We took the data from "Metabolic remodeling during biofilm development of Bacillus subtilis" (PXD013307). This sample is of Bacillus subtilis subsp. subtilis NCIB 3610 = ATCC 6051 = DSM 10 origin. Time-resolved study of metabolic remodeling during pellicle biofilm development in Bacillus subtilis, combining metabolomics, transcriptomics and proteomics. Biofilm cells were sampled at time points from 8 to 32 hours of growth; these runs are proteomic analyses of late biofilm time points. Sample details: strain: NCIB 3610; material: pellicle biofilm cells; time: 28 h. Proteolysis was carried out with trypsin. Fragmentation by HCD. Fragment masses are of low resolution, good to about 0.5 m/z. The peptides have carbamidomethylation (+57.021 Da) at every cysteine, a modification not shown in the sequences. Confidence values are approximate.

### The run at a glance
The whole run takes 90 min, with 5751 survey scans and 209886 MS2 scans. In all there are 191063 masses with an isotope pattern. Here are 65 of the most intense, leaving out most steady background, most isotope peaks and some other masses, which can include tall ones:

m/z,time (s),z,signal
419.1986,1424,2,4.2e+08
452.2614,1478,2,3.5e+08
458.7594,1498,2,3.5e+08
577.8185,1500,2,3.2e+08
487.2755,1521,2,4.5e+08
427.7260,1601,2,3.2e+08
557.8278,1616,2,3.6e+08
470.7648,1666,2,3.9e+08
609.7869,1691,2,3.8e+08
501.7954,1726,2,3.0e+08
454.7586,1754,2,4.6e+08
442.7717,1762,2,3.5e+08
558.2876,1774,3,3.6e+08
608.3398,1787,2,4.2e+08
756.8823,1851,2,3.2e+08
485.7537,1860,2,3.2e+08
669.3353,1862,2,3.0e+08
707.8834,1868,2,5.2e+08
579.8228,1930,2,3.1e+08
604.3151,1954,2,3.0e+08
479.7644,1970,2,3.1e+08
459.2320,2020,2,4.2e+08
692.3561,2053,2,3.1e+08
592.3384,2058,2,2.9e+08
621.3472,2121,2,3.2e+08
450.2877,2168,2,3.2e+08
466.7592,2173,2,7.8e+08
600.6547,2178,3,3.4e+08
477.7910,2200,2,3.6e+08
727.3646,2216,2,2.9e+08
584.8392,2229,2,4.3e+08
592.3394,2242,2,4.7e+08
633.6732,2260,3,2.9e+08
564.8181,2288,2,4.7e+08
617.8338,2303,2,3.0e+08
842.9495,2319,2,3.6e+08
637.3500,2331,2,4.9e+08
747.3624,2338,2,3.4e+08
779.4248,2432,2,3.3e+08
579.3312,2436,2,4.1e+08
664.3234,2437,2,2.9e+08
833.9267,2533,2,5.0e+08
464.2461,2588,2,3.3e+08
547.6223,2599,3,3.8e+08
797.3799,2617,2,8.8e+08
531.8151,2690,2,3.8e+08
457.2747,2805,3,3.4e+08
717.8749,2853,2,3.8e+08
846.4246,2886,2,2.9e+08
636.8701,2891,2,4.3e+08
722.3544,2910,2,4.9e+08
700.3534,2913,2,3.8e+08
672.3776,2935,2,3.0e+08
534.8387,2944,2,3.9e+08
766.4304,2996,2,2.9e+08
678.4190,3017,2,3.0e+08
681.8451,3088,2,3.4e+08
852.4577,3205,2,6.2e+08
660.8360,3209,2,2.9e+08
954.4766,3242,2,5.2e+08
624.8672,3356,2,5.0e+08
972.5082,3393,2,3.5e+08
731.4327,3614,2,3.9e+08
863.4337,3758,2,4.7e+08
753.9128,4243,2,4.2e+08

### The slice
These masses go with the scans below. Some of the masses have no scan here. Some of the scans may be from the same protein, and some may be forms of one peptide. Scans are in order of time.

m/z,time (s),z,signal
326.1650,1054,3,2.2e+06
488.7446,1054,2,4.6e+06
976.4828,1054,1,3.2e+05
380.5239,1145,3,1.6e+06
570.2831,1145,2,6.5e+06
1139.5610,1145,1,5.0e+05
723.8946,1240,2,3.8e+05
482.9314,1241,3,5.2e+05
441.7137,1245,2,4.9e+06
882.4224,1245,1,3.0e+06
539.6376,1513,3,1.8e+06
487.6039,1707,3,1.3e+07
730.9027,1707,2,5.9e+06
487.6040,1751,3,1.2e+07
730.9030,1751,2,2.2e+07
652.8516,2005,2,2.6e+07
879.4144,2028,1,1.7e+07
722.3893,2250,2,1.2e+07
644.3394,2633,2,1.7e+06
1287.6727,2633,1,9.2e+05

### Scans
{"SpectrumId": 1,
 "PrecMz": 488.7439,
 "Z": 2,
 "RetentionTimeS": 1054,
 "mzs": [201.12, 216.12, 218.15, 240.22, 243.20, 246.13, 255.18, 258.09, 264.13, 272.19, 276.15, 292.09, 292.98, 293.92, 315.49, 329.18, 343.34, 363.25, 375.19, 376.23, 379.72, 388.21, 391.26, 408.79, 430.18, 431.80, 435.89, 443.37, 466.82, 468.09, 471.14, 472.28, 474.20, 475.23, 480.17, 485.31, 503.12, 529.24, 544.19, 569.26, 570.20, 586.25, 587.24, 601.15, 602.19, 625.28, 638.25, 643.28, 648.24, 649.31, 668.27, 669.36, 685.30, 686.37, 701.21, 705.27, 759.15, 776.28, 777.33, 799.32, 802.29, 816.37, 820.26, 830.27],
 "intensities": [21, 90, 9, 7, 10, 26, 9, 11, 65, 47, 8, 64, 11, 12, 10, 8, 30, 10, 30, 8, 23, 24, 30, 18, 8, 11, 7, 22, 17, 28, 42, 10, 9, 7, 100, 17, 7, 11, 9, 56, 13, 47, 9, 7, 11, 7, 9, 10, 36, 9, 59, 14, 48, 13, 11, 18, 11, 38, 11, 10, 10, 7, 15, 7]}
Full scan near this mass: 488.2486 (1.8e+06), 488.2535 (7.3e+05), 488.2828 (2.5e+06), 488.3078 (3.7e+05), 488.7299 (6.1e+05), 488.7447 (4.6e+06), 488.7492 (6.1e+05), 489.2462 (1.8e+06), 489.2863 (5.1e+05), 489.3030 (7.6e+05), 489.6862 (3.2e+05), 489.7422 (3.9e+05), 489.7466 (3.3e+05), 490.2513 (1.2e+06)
Best match: CMVTGRPR
How sure: high
From: Small ribosomal subunit protein uS14A (rpsN2, O31587)
Peak labels: 243.20 (y4++), 255.18 (y2-NH3), 264.13 (a2), 272.19 (y2), 292.09 (b2), 293.92 (y5++), 343.34 (y6++), 363.25 (a3), 391.26 (b3), 408.79 (y7++), 474.20 (b4-H2O), 480.17 (precursor-H2O++), 485.31 (y4), 586.25 (y5), 587.24 (y5 isotope), 685.30 (y6), 686.37 (y6 isotope), 705.27 (b6), 802.29 (b7), 816.37 (y7)

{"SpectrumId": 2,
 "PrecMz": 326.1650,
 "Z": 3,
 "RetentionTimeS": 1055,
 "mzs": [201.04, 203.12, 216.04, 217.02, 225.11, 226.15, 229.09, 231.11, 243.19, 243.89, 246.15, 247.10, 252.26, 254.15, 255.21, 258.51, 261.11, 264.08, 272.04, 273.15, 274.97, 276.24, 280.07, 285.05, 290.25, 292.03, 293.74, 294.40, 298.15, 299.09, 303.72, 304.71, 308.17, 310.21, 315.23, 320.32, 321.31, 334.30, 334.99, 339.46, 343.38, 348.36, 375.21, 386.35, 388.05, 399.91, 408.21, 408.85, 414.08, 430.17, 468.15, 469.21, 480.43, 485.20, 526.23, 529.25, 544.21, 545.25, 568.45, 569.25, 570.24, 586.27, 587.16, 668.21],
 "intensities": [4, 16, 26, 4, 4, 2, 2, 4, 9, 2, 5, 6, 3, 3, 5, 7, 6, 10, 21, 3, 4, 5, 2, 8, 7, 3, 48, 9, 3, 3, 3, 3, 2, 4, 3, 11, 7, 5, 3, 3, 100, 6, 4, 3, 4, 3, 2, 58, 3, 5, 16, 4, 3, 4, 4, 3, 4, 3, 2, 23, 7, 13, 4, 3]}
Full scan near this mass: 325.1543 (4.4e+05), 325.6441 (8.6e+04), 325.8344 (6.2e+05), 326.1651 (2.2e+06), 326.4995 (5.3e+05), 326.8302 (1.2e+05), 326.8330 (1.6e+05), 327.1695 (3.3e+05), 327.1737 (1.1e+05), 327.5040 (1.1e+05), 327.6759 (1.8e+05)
Same neutral mass as scan 1, at another charge and at about the same time. Recurring here: scan 1's b2, y2, y4, y4++, y5, y5++, y6++ and y7++.
Best match: CMVTGRPR
How sure: high
From: Small ribosomal subunit protein uS14A (rpsN2, O31587)
Peak labels: 243.19 (y4++), 264.08 (a2), 272.04 (y2), 292.03 (b2), 293.74 (y5++), 320.32 (precursor-H2O+++), 343.38 (y6++), 408.85 (y7++), 485.20 (y4), 569.25 (y5-NH3), 570.24 (y5-NH3 isotope), 586.27 (y5), 587.16 (y5 isotope)

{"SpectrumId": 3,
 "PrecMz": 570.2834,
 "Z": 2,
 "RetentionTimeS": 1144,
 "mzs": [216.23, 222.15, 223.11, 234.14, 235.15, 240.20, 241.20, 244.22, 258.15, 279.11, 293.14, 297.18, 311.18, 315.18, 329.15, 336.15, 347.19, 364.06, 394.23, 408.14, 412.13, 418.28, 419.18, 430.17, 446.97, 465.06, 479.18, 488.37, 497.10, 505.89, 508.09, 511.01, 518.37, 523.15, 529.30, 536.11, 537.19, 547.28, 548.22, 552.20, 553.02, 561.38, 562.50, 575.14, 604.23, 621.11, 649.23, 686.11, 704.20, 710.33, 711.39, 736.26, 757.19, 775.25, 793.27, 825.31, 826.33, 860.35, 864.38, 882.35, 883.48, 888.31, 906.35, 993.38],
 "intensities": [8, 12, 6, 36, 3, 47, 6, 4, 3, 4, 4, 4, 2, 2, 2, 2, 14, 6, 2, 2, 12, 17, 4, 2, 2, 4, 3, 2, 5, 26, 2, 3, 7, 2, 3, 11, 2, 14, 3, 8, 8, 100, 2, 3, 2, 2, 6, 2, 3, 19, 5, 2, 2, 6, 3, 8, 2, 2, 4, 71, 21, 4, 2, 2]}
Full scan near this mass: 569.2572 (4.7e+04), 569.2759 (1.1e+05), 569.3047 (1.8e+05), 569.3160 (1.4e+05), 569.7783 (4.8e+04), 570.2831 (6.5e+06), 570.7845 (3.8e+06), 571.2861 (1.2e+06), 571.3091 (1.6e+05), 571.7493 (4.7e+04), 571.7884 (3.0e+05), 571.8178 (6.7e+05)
Best match: EKGDYEALSK
How sure: high
From: Small ribosomal subunit protein uS14A (rpsN2, O31587)
Peak labels: 234.14 (y2), 240.20 (b2-H2O), 258.15 (b2), 315.18 (b3), 329.15 (y3-H2O), 347.19 (y3), 412.13 (b4-H2O), 418.28 (y4), 419.18 (y4 isotope), 430.17 (b4), 505.89 (y9++), 529.30 (y5-H2O), 547.28 (y5), 548.22 (y5 isotope), 561.38 (precursor-H2O++), 575.14 (b5-H2O), 704.20 (b6-H2O), 710.33 (y6), 711.39 (y6 isotope), 775.25 (b7-H2O), 793.27 (b7), 825.31 (y7), 826.33 (y7 isotope), 864.38 (y8-H2O), 882.35 (y8), 883.48 (y8 isotope), 888.31 (b8-H2O), 906.35 (b8)

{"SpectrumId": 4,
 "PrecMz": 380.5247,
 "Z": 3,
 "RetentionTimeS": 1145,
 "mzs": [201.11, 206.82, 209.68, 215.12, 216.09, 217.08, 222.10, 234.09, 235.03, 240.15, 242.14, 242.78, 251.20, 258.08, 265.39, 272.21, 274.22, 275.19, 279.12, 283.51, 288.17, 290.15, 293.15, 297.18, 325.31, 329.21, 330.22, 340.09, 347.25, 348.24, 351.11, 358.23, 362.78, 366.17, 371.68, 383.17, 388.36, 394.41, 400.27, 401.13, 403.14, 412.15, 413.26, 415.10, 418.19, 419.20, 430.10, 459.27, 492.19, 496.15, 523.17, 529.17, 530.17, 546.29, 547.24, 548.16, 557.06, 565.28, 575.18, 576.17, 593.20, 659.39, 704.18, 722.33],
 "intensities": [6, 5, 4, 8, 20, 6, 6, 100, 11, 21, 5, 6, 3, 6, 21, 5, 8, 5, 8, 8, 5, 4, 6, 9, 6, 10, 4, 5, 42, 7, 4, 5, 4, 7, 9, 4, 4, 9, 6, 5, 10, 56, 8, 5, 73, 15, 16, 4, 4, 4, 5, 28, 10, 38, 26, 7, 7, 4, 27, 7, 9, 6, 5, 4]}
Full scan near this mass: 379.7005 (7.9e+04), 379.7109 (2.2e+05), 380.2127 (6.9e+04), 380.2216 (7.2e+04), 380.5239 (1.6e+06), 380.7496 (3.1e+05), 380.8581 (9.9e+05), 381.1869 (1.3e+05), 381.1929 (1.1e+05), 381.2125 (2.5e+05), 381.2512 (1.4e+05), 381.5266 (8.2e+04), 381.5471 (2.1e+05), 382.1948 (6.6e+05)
Same neutral mass as scan 3, at another charge and at about the same time. Recurring here: that scan's b2, b4, y2, y3 and y4.
Best match: EKGDYEALSK
How sure: high
From: Small ribosomal subunit protein uS14A (rpsN2, O31587)
Peak labels: 216.09 (y2-H2O or b4++), 234.09 (y2), 240.15 (b2-H2O), 258.08 (b2), 274.22 (y5++), 297.18 (b5++ or b3-H2O), 329.21 (y3-H2O), 347.25 (y3), 412.15 (b4-H2O), 418.19 (y4), 419.20 (y4 isotope), 430.10 (b4), 575.18 (b5-H2O), 593.20 (b5), 722.33 (b6)

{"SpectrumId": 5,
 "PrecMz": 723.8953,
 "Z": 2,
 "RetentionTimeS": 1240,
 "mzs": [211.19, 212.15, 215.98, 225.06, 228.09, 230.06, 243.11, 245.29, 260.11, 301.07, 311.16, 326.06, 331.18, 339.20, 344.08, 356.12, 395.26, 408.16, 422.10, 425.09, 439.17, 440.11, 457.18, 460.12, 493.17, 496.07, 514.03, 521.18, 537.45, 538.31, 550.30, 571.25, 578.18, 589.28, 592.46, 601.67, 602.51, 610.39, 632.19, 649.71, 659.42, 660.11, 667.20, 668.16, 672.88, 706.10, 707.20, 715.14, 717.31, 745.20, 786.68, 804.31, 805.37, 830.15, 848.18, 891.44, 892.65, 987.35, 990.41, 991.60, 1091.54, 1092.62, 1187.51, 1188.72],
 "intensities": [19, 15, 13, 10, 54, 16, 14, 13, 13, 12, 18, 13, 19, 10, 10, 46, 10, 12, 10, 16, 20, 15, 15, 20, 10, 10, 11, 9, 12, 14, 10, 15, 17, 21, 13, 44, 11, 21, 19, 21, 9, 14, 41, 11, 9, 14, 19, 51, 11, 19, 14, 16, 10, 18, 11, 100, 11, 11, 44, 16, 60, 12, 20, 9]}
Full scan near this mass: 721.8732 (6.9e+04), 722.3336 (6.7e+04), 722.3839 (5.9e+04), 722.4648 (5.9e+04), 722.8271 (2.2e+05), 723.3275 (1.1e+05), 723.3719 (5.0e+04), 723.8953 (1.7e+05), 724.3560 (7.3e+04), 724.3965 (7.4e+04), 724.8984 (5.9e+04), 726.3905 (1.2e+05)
Best match: LNQTVSSKEEAIK
How sure: high
From: Mannitol-specific phosphotransferase enzyme IIA component (mtlF, C0H3V2)
Peak labels: 228.09 (b2), 243.11 (y2-NH3), 260.11 (y2), 331.18 (y3), 339.20 (b3-NH3), 356.12 (b3), 439.17 (b4-H2O), 457.18 (b4), 460.12 (y4), 538.31 (b5-H2O), 571.25 (y5-H2O), 589.28 (y5), 610.39 (y11++), 667.20 (y12++), 715.14 (precursor-H2O++), 717.31 (y6), 804.31 (y7), 805.37 (y7 isotope), 891.44 (y8), 990.41 (y9), 991.60 (y9 isotope), 1091.54 (y10), 1092.62 (y10 isotope), 1187.51 (b11)

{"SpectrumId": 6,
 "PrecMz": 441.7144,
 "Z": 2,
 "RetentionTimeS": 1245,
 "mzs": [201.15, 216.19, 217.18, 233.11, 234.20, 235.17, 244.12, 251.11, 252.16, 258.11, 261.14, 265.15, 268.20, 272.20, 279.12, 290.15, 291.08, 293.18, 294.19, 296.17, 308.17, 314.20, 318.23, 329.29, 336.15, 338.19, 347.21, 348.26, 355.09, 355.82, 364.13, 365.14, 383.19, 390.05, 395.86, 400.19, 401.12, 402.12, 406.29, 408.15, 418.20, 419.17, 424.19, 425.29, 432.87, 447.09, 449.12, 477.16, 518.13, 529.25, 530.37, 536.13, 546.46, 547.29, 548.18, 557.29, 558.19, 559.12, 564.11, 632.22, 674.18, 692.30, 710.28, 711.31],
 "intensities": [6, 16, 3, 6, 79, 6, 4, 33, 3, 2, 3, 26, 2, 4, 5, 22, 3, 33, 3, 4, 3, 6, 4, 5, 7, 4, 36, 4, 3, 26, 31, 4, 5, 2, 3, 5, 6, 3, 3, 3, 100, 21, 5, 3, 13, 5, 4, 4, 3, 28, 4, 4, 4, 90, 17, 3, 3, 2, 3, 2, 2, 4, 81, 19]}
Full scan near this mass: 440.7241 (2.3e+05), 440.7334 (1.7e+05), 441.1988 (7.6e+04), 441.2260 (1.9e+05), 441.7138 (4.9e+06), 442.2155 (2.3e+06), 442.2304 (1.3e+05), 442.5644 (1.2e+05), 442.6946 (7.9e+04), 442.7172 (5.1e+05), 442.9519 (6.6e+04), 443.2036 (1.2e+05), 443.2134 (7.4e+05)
Against scan 3, the neutral mass is about 257.14 Da lighter. Recurring here: scan 3's y2, y3, y4, y5 and y6. Moved by the same mass: that scan's b7 to 536.13 (b5 here).
Best match: GDYEALSK
How sure: high
From: Small ribosomal subunit protein uS14A (rpsN2, O31587)
Peak labels: 216.19 (y2-H2O), 234.20 (y2), 265.15 (y5-H2O++), 308.17 (a3), 336.15 (b3), 347.21 (y3), 355.82 (y6++), 400.19 (y4-H2O), 418.20 (y4), 419.17 (y4 isotope), 432.87 (precursor-H2O++), 447.09 (b4-H2O), 518.13 (b5-H2O), 529.25 (y5-H2O), 530.37 (y5-H2O isotope), 536.13 (b5), 547.29 (y5), 548.18 (y5 isotope), 692.30 (y6-H2O), 710.28 (y6), 711.31 (y6 isotope)

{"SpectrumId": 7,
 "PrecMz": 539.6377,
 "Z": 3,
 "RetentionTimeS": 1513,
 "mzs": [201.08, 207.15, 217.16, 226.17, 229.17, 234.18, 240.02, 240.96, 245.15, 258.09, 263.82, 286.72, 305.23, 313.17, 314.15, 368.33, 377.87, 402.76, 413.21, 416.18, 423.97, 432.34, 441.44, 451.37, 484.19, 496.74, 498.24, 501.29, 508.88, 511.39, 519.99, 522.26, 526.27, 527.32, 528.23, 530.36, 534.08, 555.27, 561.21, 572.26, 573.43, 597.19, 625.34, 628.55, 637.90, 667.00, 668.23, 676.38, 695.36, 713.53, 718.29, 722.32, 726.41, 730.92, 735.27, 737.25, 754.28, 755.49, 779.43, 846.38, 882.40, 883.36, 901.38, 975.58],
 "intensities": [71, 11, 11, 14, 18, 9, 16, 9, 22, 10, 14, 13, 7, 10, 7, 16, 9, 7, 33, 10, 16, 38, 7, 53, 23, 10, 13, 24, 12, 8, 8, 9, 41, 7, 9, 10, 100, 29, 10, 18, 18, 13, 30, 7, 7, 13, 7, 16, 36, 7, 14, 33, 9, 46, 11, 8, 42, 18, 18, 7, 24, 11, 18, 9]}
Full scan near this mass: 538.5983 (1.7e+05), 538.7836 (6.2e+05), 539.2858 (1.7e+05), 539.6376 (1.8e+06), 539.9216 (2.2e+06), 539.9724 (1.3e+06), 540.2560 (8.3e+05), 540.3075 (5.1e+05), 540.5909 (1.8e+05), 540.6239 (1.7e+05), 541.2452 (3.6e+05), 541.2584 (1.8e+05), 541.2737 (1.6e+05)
Best match: RQQLVEQYAGIRR
How sure: high
From: Small ribosomal subunit protein uS14A (rpsN2, O31587)
Peak labels: 207.15 (b3++), 263.82 (b4++), 286.72 (y5++), 313.17 (y2-H2O or b5++), 368.33 (y6++), 377.87 (b6++), 413.21 (b3), 432.34 (y7++), 496.74 (y8++), 498.24 (a4), 501.29 (y4), 526.27 (b4), 527.32 (b4 isotope), 555.27 (y5-NH3), 572.26 (y5), 625.34 (b5), 667.00 (y11++), 722.32 (b12++), 730.92 (y12++), 754.28 (b6), 846.38 (y7-NH3), 882.40 (b7), 883.36 (b7 isotope)

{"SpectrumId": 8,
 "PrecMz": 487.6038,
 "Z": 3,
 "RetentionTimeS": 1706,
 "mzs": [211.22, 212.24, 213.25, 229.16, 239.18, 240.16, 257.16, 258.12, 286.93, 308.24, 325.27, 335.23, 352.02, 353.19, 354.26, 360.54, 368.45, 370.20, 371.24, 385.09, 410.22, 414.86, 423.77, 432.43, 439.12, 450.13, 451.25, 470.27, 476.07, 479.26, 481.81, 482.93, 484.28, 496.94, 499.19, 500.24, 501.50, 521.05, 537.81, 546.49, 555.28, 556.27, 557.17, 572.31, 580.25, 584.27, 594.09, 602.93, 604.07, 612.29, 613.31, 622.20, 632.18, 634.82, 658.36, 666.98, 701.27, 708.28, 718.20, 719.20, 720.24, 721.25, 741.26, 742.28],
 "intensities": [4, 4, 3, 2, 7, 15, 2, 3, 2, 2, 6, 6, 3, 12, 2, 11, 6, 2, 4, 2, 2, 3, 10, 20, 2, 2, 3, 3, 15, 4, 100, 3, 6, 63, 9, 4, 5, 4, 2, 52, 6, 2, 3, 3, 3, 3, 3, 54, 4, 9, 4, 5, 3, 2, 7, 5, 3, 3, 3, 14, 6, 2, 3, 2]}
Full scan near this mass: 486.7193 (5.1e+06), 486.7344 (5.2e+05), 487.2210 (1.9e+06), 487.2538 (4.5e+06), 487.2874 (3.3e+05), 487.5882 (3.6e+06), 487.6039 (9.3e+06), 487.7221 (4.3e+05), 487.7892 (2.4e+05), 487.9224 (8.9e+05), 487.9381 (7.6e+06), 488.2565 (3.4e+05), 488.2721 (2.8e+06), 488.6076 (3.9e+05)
Against scan 7, this peptide measures about 156.10 Da lighter. The peaks in common include that scan's y5, y7++ and y8++. Moved by the same mass: that scan's b3 to 257.16 (b2 here), b4 to 370.20 (b3 here).
Best match: QQLVEQYAGIRR
How sure: high
From: Small ribosomal subunit protein uS14A (rpsN2, O31587)
Peak labels: 240.16 (b2-NH3), 257.16 (b2), 353.19 (b3-NH3), 354.26 (b3-NH3 isotope), 370.20 (b3), 432.43 (y7++), 481.81 (precursor-H2O+++), 496.94 (y8++), 546.49 (y9++), 572.31 (y5), 602.93 (y10++)

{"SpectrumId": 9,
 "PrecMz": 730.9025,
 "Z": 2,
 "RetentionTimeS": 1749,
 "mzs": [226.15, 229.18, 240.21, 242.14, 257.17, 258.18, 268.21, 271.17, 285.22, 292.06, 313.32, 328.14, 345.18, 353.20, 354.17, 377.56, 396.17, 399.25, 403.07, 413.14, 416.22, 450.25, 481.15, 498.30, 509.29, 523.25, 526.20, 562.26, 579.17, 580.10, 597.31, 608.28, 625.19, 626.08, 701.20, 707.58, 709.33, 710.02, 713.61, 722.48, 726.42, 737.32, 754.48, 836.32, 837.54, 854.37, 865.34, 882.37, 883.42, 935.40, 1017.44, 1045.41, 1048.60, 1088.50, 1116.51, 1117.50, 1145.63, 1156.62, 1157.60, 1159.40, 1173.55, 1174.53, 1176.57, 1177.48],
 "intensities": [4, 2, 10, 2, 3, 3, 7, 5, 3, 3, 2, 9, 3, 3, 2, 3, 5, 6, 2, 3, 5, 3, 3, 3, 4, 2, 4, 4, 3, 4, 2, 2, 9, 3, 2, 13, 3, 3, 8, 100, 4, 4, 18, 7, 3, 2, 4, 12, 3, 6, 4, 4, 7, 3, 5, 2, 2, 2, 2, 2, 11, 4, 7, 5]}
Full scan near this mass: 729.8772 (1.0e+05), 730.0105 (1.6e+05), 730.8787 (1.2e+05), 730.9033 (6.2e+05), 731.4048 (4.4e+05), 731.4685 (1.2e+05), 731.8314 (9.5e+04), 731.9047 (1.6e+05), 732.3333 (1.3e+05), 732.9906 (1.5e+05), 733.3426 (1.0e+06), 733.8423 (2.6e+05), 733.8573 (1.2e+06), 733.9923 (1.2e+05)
Compared with scan 7, this peptide measures about 156.10 Da lighter. Recurring here: that scan's b3, b4, b5, b6 and b7. Shifted by that mass: that scan's y4 to 345.18 (y3 here), y5 to 416.22 (y4 here).
Best match: RQQLVEQYAGIR
How sure: high
From: Small ribosomal subunit protein uS14A (rpsN2, O31587)
Peak labels: 257.17 (a2), 268.21 (b2-NH3), 271.17 (y2-NH3), 285.22 (b2), 328.14 (y3-NH3), 345.18 (y3), 396.17 (b3-NH3), 399.25 (y4-NH3), 413.14 (b3), 416.22 (y4), 498.30 (a4), 509.29 (b4-NH3), 526.20 (b4), 562.26 (y5-NH3), 579.17 (y5), 597.31 (a5), 608.28 (b5-NH3), 625.19 (b5), 626.08 (b5 isotope), 737.32 (b6-NH3), 754.48 (b6), 836.32 (y7), 854.37 (a7), 865.34 (b7-NH3), 882.37 (b7), 883.42 (b7 isotope), 935.40 (y8), 1017.44 (a8), 1045.41 (b8), 1048.60 (y9), 1088.50 (a9), 1116.51 (b9), 1117.50 (b9 isotope), 1173.55 (b10), 1174.53 (b10 isotope), 1176.57 (y10), 1177.48 (y10 isotope)

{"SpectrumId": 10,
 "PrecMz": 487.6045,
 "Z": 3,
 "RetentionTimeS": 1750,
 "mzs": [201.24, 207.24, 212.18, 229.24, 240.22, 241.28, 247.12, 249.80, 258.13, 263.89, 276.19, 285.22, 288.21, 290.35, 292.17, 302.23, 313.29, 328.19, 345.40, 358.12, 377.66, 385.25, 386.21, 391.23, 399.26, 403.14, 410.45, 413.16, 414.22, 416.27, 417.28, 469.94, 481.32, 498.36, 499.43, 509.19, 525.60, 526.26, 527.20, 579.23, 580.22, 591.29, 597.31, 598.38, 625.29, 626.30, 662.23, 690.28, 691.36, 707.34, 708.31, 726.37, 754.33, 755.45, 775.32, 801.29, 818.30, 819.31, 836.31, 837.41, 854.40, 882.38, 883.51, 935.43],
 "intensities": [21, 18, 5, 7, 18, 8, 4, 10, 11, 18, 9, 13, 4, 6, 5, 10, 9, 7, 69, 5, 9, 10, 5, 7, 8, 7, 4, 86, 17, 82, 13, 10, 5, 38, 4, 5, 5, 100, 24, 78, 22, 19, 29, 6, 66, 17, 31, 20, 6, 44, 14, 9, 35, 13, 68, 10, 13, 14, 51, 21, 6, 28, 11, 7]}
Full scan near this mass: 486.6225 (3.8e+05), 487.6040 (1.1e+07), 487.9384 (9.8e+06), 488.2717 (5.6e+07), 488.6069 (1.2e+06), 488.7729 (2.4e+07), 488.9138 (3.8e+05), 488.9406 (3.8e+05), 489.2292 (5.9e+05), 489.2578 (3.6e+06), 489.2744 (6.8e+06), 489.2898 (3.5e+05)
Same neutral mass as scan 9, at another charge and at about the same time. The peaks in common include that scan's b4, b5, b6, b7, y4, y5, y7 and y8.
Best match: RQQLVEQYAGIR
How sure: high
From: Small ribosomal subunit protein uS14A (rpsN2, O31587)
Peak labels: 207.24 (b3++), 285.22 (b2), 288.21 (y2), 313.29 (b5++), 328.19 (y3-NH3), 377.66 (b6++), 385.25 (a3), 399.26 (y4-NH3), 413.16 (b3), 414.22 (b3 isotope), 416.27 (y4), 417.28 (y4 isotope), 509.19 (b4-NH3), 526.26 (b4), 527.20 (b4 isotope), 579.23 (y5), 580.22 (y5 isotope), 597.31 (a5), 625.29 (b5), 626.30 (b5 isotope), 690.28 (y6-NH3), 691.36 (y6-NH3 isotope), 707.34 (y6), 708.31 (y6 isotope), 754.33 (b6), 755.45 (b6 isotope), 819.31 (y7-NH3), 836.31 (y7), 837.41 (y7 isotope), 882.38 (b7), 883.51 (b7 isotope), 935.43 (y8)

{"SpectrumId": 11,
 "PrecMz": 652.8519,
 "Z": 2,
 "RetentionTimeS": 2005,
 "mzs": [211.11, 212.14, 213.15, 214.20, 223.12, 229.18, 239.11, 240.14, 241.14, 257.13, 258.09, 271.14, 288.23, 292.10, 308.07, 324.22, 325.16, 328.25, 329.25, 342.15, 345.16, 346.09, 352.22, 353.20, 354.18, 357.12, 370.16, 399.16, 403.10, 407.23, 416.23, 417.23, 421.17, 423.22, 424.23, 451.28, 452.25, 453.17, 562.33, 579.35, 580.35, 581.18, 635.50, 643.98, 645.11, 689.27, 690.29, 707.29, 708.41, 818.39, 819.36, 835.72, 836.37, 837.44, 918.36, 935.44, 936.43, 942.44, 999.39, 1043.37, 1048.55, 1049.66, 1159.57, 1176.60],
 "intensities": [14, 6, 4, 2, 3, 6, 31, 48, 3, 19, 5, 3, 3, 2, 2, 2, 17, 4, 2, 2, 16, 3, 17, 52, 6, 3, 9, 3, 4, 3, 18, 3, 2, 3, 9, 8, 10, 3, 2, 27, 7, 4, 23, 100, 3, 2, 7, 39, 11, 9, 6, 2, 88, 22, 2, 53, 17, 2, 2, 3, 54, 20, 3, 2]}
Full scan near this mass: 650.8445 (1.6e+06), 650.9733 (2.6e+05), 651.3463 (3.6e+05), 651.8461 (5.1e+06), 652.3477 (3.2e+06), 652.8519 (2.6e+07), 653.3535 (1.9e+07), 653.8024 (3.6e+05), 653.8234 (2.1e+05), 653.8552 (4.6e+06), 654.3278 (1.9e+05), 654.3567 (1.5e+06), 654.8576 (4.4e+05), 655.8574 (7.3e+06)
Compared with scan 8, this peptide measures about 156.10 Da lighter. Recurring here: that scan's b2 and b3. Moved by the same mass: that scan's y5 to 416.23 (y4 here).
Best match: QQLVEQYAGIR
How sure: high
From: Small ribosomal subunit protein uS14A (rpsN2, O31587)
Peak labels: 229.18 (a2), 239.11 (b2-H2O), 240.14 (b2-NH3), 257.13 (b2), 271.14 (y2-NH3), 288.23 (y2), 328.25 (y3-NH3), 342.15 (a3), 345.16 (y3), 352.22 (b3-H2O), 353.20 (b3-NH3), 370.16 (b3), 399.16 (y4-NH3), 416.23 (y4), 417.23 (y4 isotope), 451.28 (b4-H2O), 452.25 (b4-NH3), 453.17 (b4-NH3 isotope), 562.33 (y5-NH3), 579.35 (y5), 643.98 (precursor-H2O++), 690.29 (y6-NH3), 707.29 (y6), 708.41 (y6 isotope), 818.39 (y7-H2O), 836.37 (y7), 837.44 (y7 isotope), 918.36 (y8-NH3), 935.44 (y8), 936.43 (y8 isotope), 942.44 (b8-H2O), 999.39 (b9-H2O), 1048.55 (y9), 1049.66 (y9 isotope), 1159.57 (y10-NH3), 1176.60 (y10)

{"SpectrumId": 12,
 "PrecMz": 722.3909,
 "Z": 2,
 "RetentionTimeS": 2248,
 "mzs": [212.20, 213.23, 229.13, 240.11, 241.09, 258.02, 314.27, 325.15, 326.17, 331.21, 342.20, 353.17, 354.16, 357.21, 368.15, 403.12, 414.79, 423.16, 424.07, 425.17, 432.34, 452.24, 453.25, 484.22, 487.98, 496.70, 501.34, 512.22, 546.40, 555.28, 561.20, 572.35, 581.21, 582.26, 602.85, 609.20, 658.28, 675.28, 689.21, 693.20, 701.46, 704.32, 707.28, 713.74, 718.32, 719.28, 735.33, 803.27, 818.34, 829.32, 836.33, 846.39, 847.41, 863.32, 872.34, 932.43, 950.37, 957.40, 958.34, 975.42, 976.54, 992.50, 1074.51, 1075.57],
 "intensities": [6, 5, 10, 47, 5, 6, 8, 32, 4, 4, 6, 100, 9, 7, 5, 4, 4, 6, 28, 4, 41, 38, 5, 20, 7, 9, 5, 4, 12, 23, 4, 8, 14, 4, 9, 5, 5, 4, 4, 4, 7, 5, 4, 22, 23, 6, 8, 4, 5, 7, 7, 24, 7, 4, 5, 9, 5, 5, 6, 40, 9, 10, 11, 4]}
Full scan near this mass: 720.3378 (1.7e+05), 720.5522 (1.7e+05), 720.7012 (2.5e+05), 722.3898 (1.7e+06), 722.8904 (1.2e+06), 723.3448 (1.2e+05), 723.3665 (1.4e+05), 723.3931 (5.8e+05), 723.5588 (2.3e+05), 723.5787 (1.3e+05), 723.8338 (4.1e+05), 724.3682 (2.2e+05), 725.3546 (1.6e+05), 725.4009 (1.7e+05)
Compared with scan 8, this peptide measures about 17.02 Da lighter. The peaks in common include scan 8's y5, y7++, y8++, y9++ and y10++. Moved by the same mass: scan 8's b2 to 240.11, b3 to 353.17.
Best match: (pyro)-QQLVEQYAGIRR
How sure: high
From: Small ribosomal subunit protein uS14A (rpsN2, O31587)
Peak labels: 212.20 (a2), 240.11 (b2), 314.27 (y2-NH3), 325.15 (a3), 331.21 (y2), 353.17 (b3), 354.16 (b3 isotope), 432.34 (y7++), 452.24 (b4), 453.25 (b4 isotope), 484.22 (y4-NH3), 496.70 (y8++), 501.34 (y4), 546.40 (y9++), 555.28 (y5-NH3), 572.35 (y5), 581.21 (b5), 582.26 (b5 isotope), 602.85 (y10++), 718.32 (y6-NH3), 719.28 (y6-NH3 isotope), 735.33 (y6), 846.39 (y7-NH3), 847.41 (y7-NH3 isotope), 872.34 (b7), 992.50 (y8), 1074.51 (y9-NH3), 1075.57 (y9-NH3 isotope)

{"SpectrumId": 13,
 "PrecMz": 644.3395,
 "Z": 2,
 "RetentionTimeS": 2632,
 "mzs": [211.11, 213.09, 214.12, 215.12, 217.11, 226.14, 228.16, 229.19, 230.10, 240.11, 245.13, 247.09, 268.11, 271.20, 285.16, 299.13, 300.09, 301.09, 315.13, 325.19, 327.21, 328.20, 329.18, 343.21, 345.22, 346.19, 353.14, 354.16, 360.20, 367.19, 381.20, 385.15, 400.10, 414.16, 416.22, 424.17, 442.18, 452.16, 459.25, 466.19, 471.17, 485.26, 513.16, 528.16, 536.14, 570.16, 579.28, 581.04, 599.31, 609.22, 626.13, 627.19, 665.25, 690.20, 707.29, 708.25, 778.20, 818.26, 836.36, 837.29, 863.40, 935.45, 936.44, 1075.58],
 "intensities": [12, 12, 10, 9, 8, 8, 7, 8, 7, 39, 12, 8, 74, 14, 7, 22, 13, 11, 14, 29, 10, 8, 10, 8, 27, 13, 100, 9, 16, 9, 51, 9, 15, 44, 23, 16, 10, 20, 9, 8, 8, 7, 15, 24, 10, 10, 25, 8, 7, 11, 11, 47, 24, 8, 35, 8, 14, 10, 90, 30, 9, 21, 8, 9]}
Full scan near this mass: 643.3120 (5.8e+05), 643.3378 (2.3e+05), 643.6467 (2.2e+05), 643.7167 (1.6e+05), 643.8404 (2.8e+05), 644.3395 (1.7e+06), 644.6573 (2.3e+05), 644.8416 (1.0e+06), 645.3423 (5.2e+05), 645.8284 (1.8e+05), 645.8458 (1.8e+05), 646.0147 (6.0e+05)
Against scan 11, this peptide measures about 17.02 Da lighter. Recurring here: that scan's y3, y4, y5, y6, y7 and y8. Shifted by that mass: that scan's b2 to 240.11, b3 to 353.14.
Best match: (pyro)-QQLVEQYAGIR
How sure: high
From: Small ribosomal subunit protein uS14A (rpsN2, O31587)
Peak labels: 240.11 (b2), 325.19 (a3), 327.21 (y3-H2O), 345.22 (y3), 353.14 (b3), 416.22 (y4), 424.17 (a4), 452.16 (b4), 579.28 (y5), 690.20 (y6-NH3), 707.29 (y6), 708.25 (y6 isotope), 836.36 (y7), 837.29 (y7 isotope), 935.45 (y8), 936.44 (y8 isotope)

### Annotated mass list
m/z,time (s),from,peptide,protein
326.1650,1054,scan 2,CMVTGRPR,rpsN2
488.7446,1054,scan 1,CMVTGRPR,rpsN2
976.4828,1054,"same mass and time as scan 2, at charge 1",CMVTGRPR,rpsN2
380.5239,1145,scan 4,EKGDYEALSK,rpsN2
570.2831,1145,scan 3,EKGDYEALSK,rpsN2
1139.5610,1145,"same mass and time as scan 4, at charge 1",EKGDYEALSK,rpsN2
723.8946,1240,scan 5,LNQTVSSKEEAIK,mtlF
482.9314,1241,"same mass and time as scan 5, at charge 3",LNQTVSSKEEAIK,mtlF
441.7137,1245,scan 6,GDYEALSK,rpsN2
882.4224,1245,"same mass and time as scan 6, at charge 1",GDYEALSK,rpsN2
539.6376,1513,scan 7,RQQLVEQYAGIRR,rpsN2
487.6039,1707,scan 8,QQLVEQYAGIRR,rpsN2
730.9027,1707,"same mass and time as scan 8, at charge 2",QQLVEQYAGIRR,rpsN2
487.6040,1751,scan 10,RQQLVEQYAGIR,rpsN2
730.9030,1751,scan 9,RQQLVEQYAGIR,rpsN2
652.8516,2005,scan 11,QQLVEQYAGIR,rpsN2
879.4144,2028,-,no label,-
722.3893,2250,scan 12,(pyro)-QQLVEQYAGIRR,rpsN2
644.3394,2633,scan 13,(pyro)-QQLVEQYAGIR,rpsN2
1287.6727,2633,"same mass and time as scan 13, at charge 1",(pyro)-QQLVEQYAGIR,rpsN2

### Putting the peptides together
- Scans 1, 2, 3, 4, 6, 7, 8, 9, 10, 11, 12 and 13: 7 peptides of Small ribosomal subunit protein uS14A (rpsN2, O31587). These scans cover residues 13-25, 29-38 and 52-59 of its 89 residues.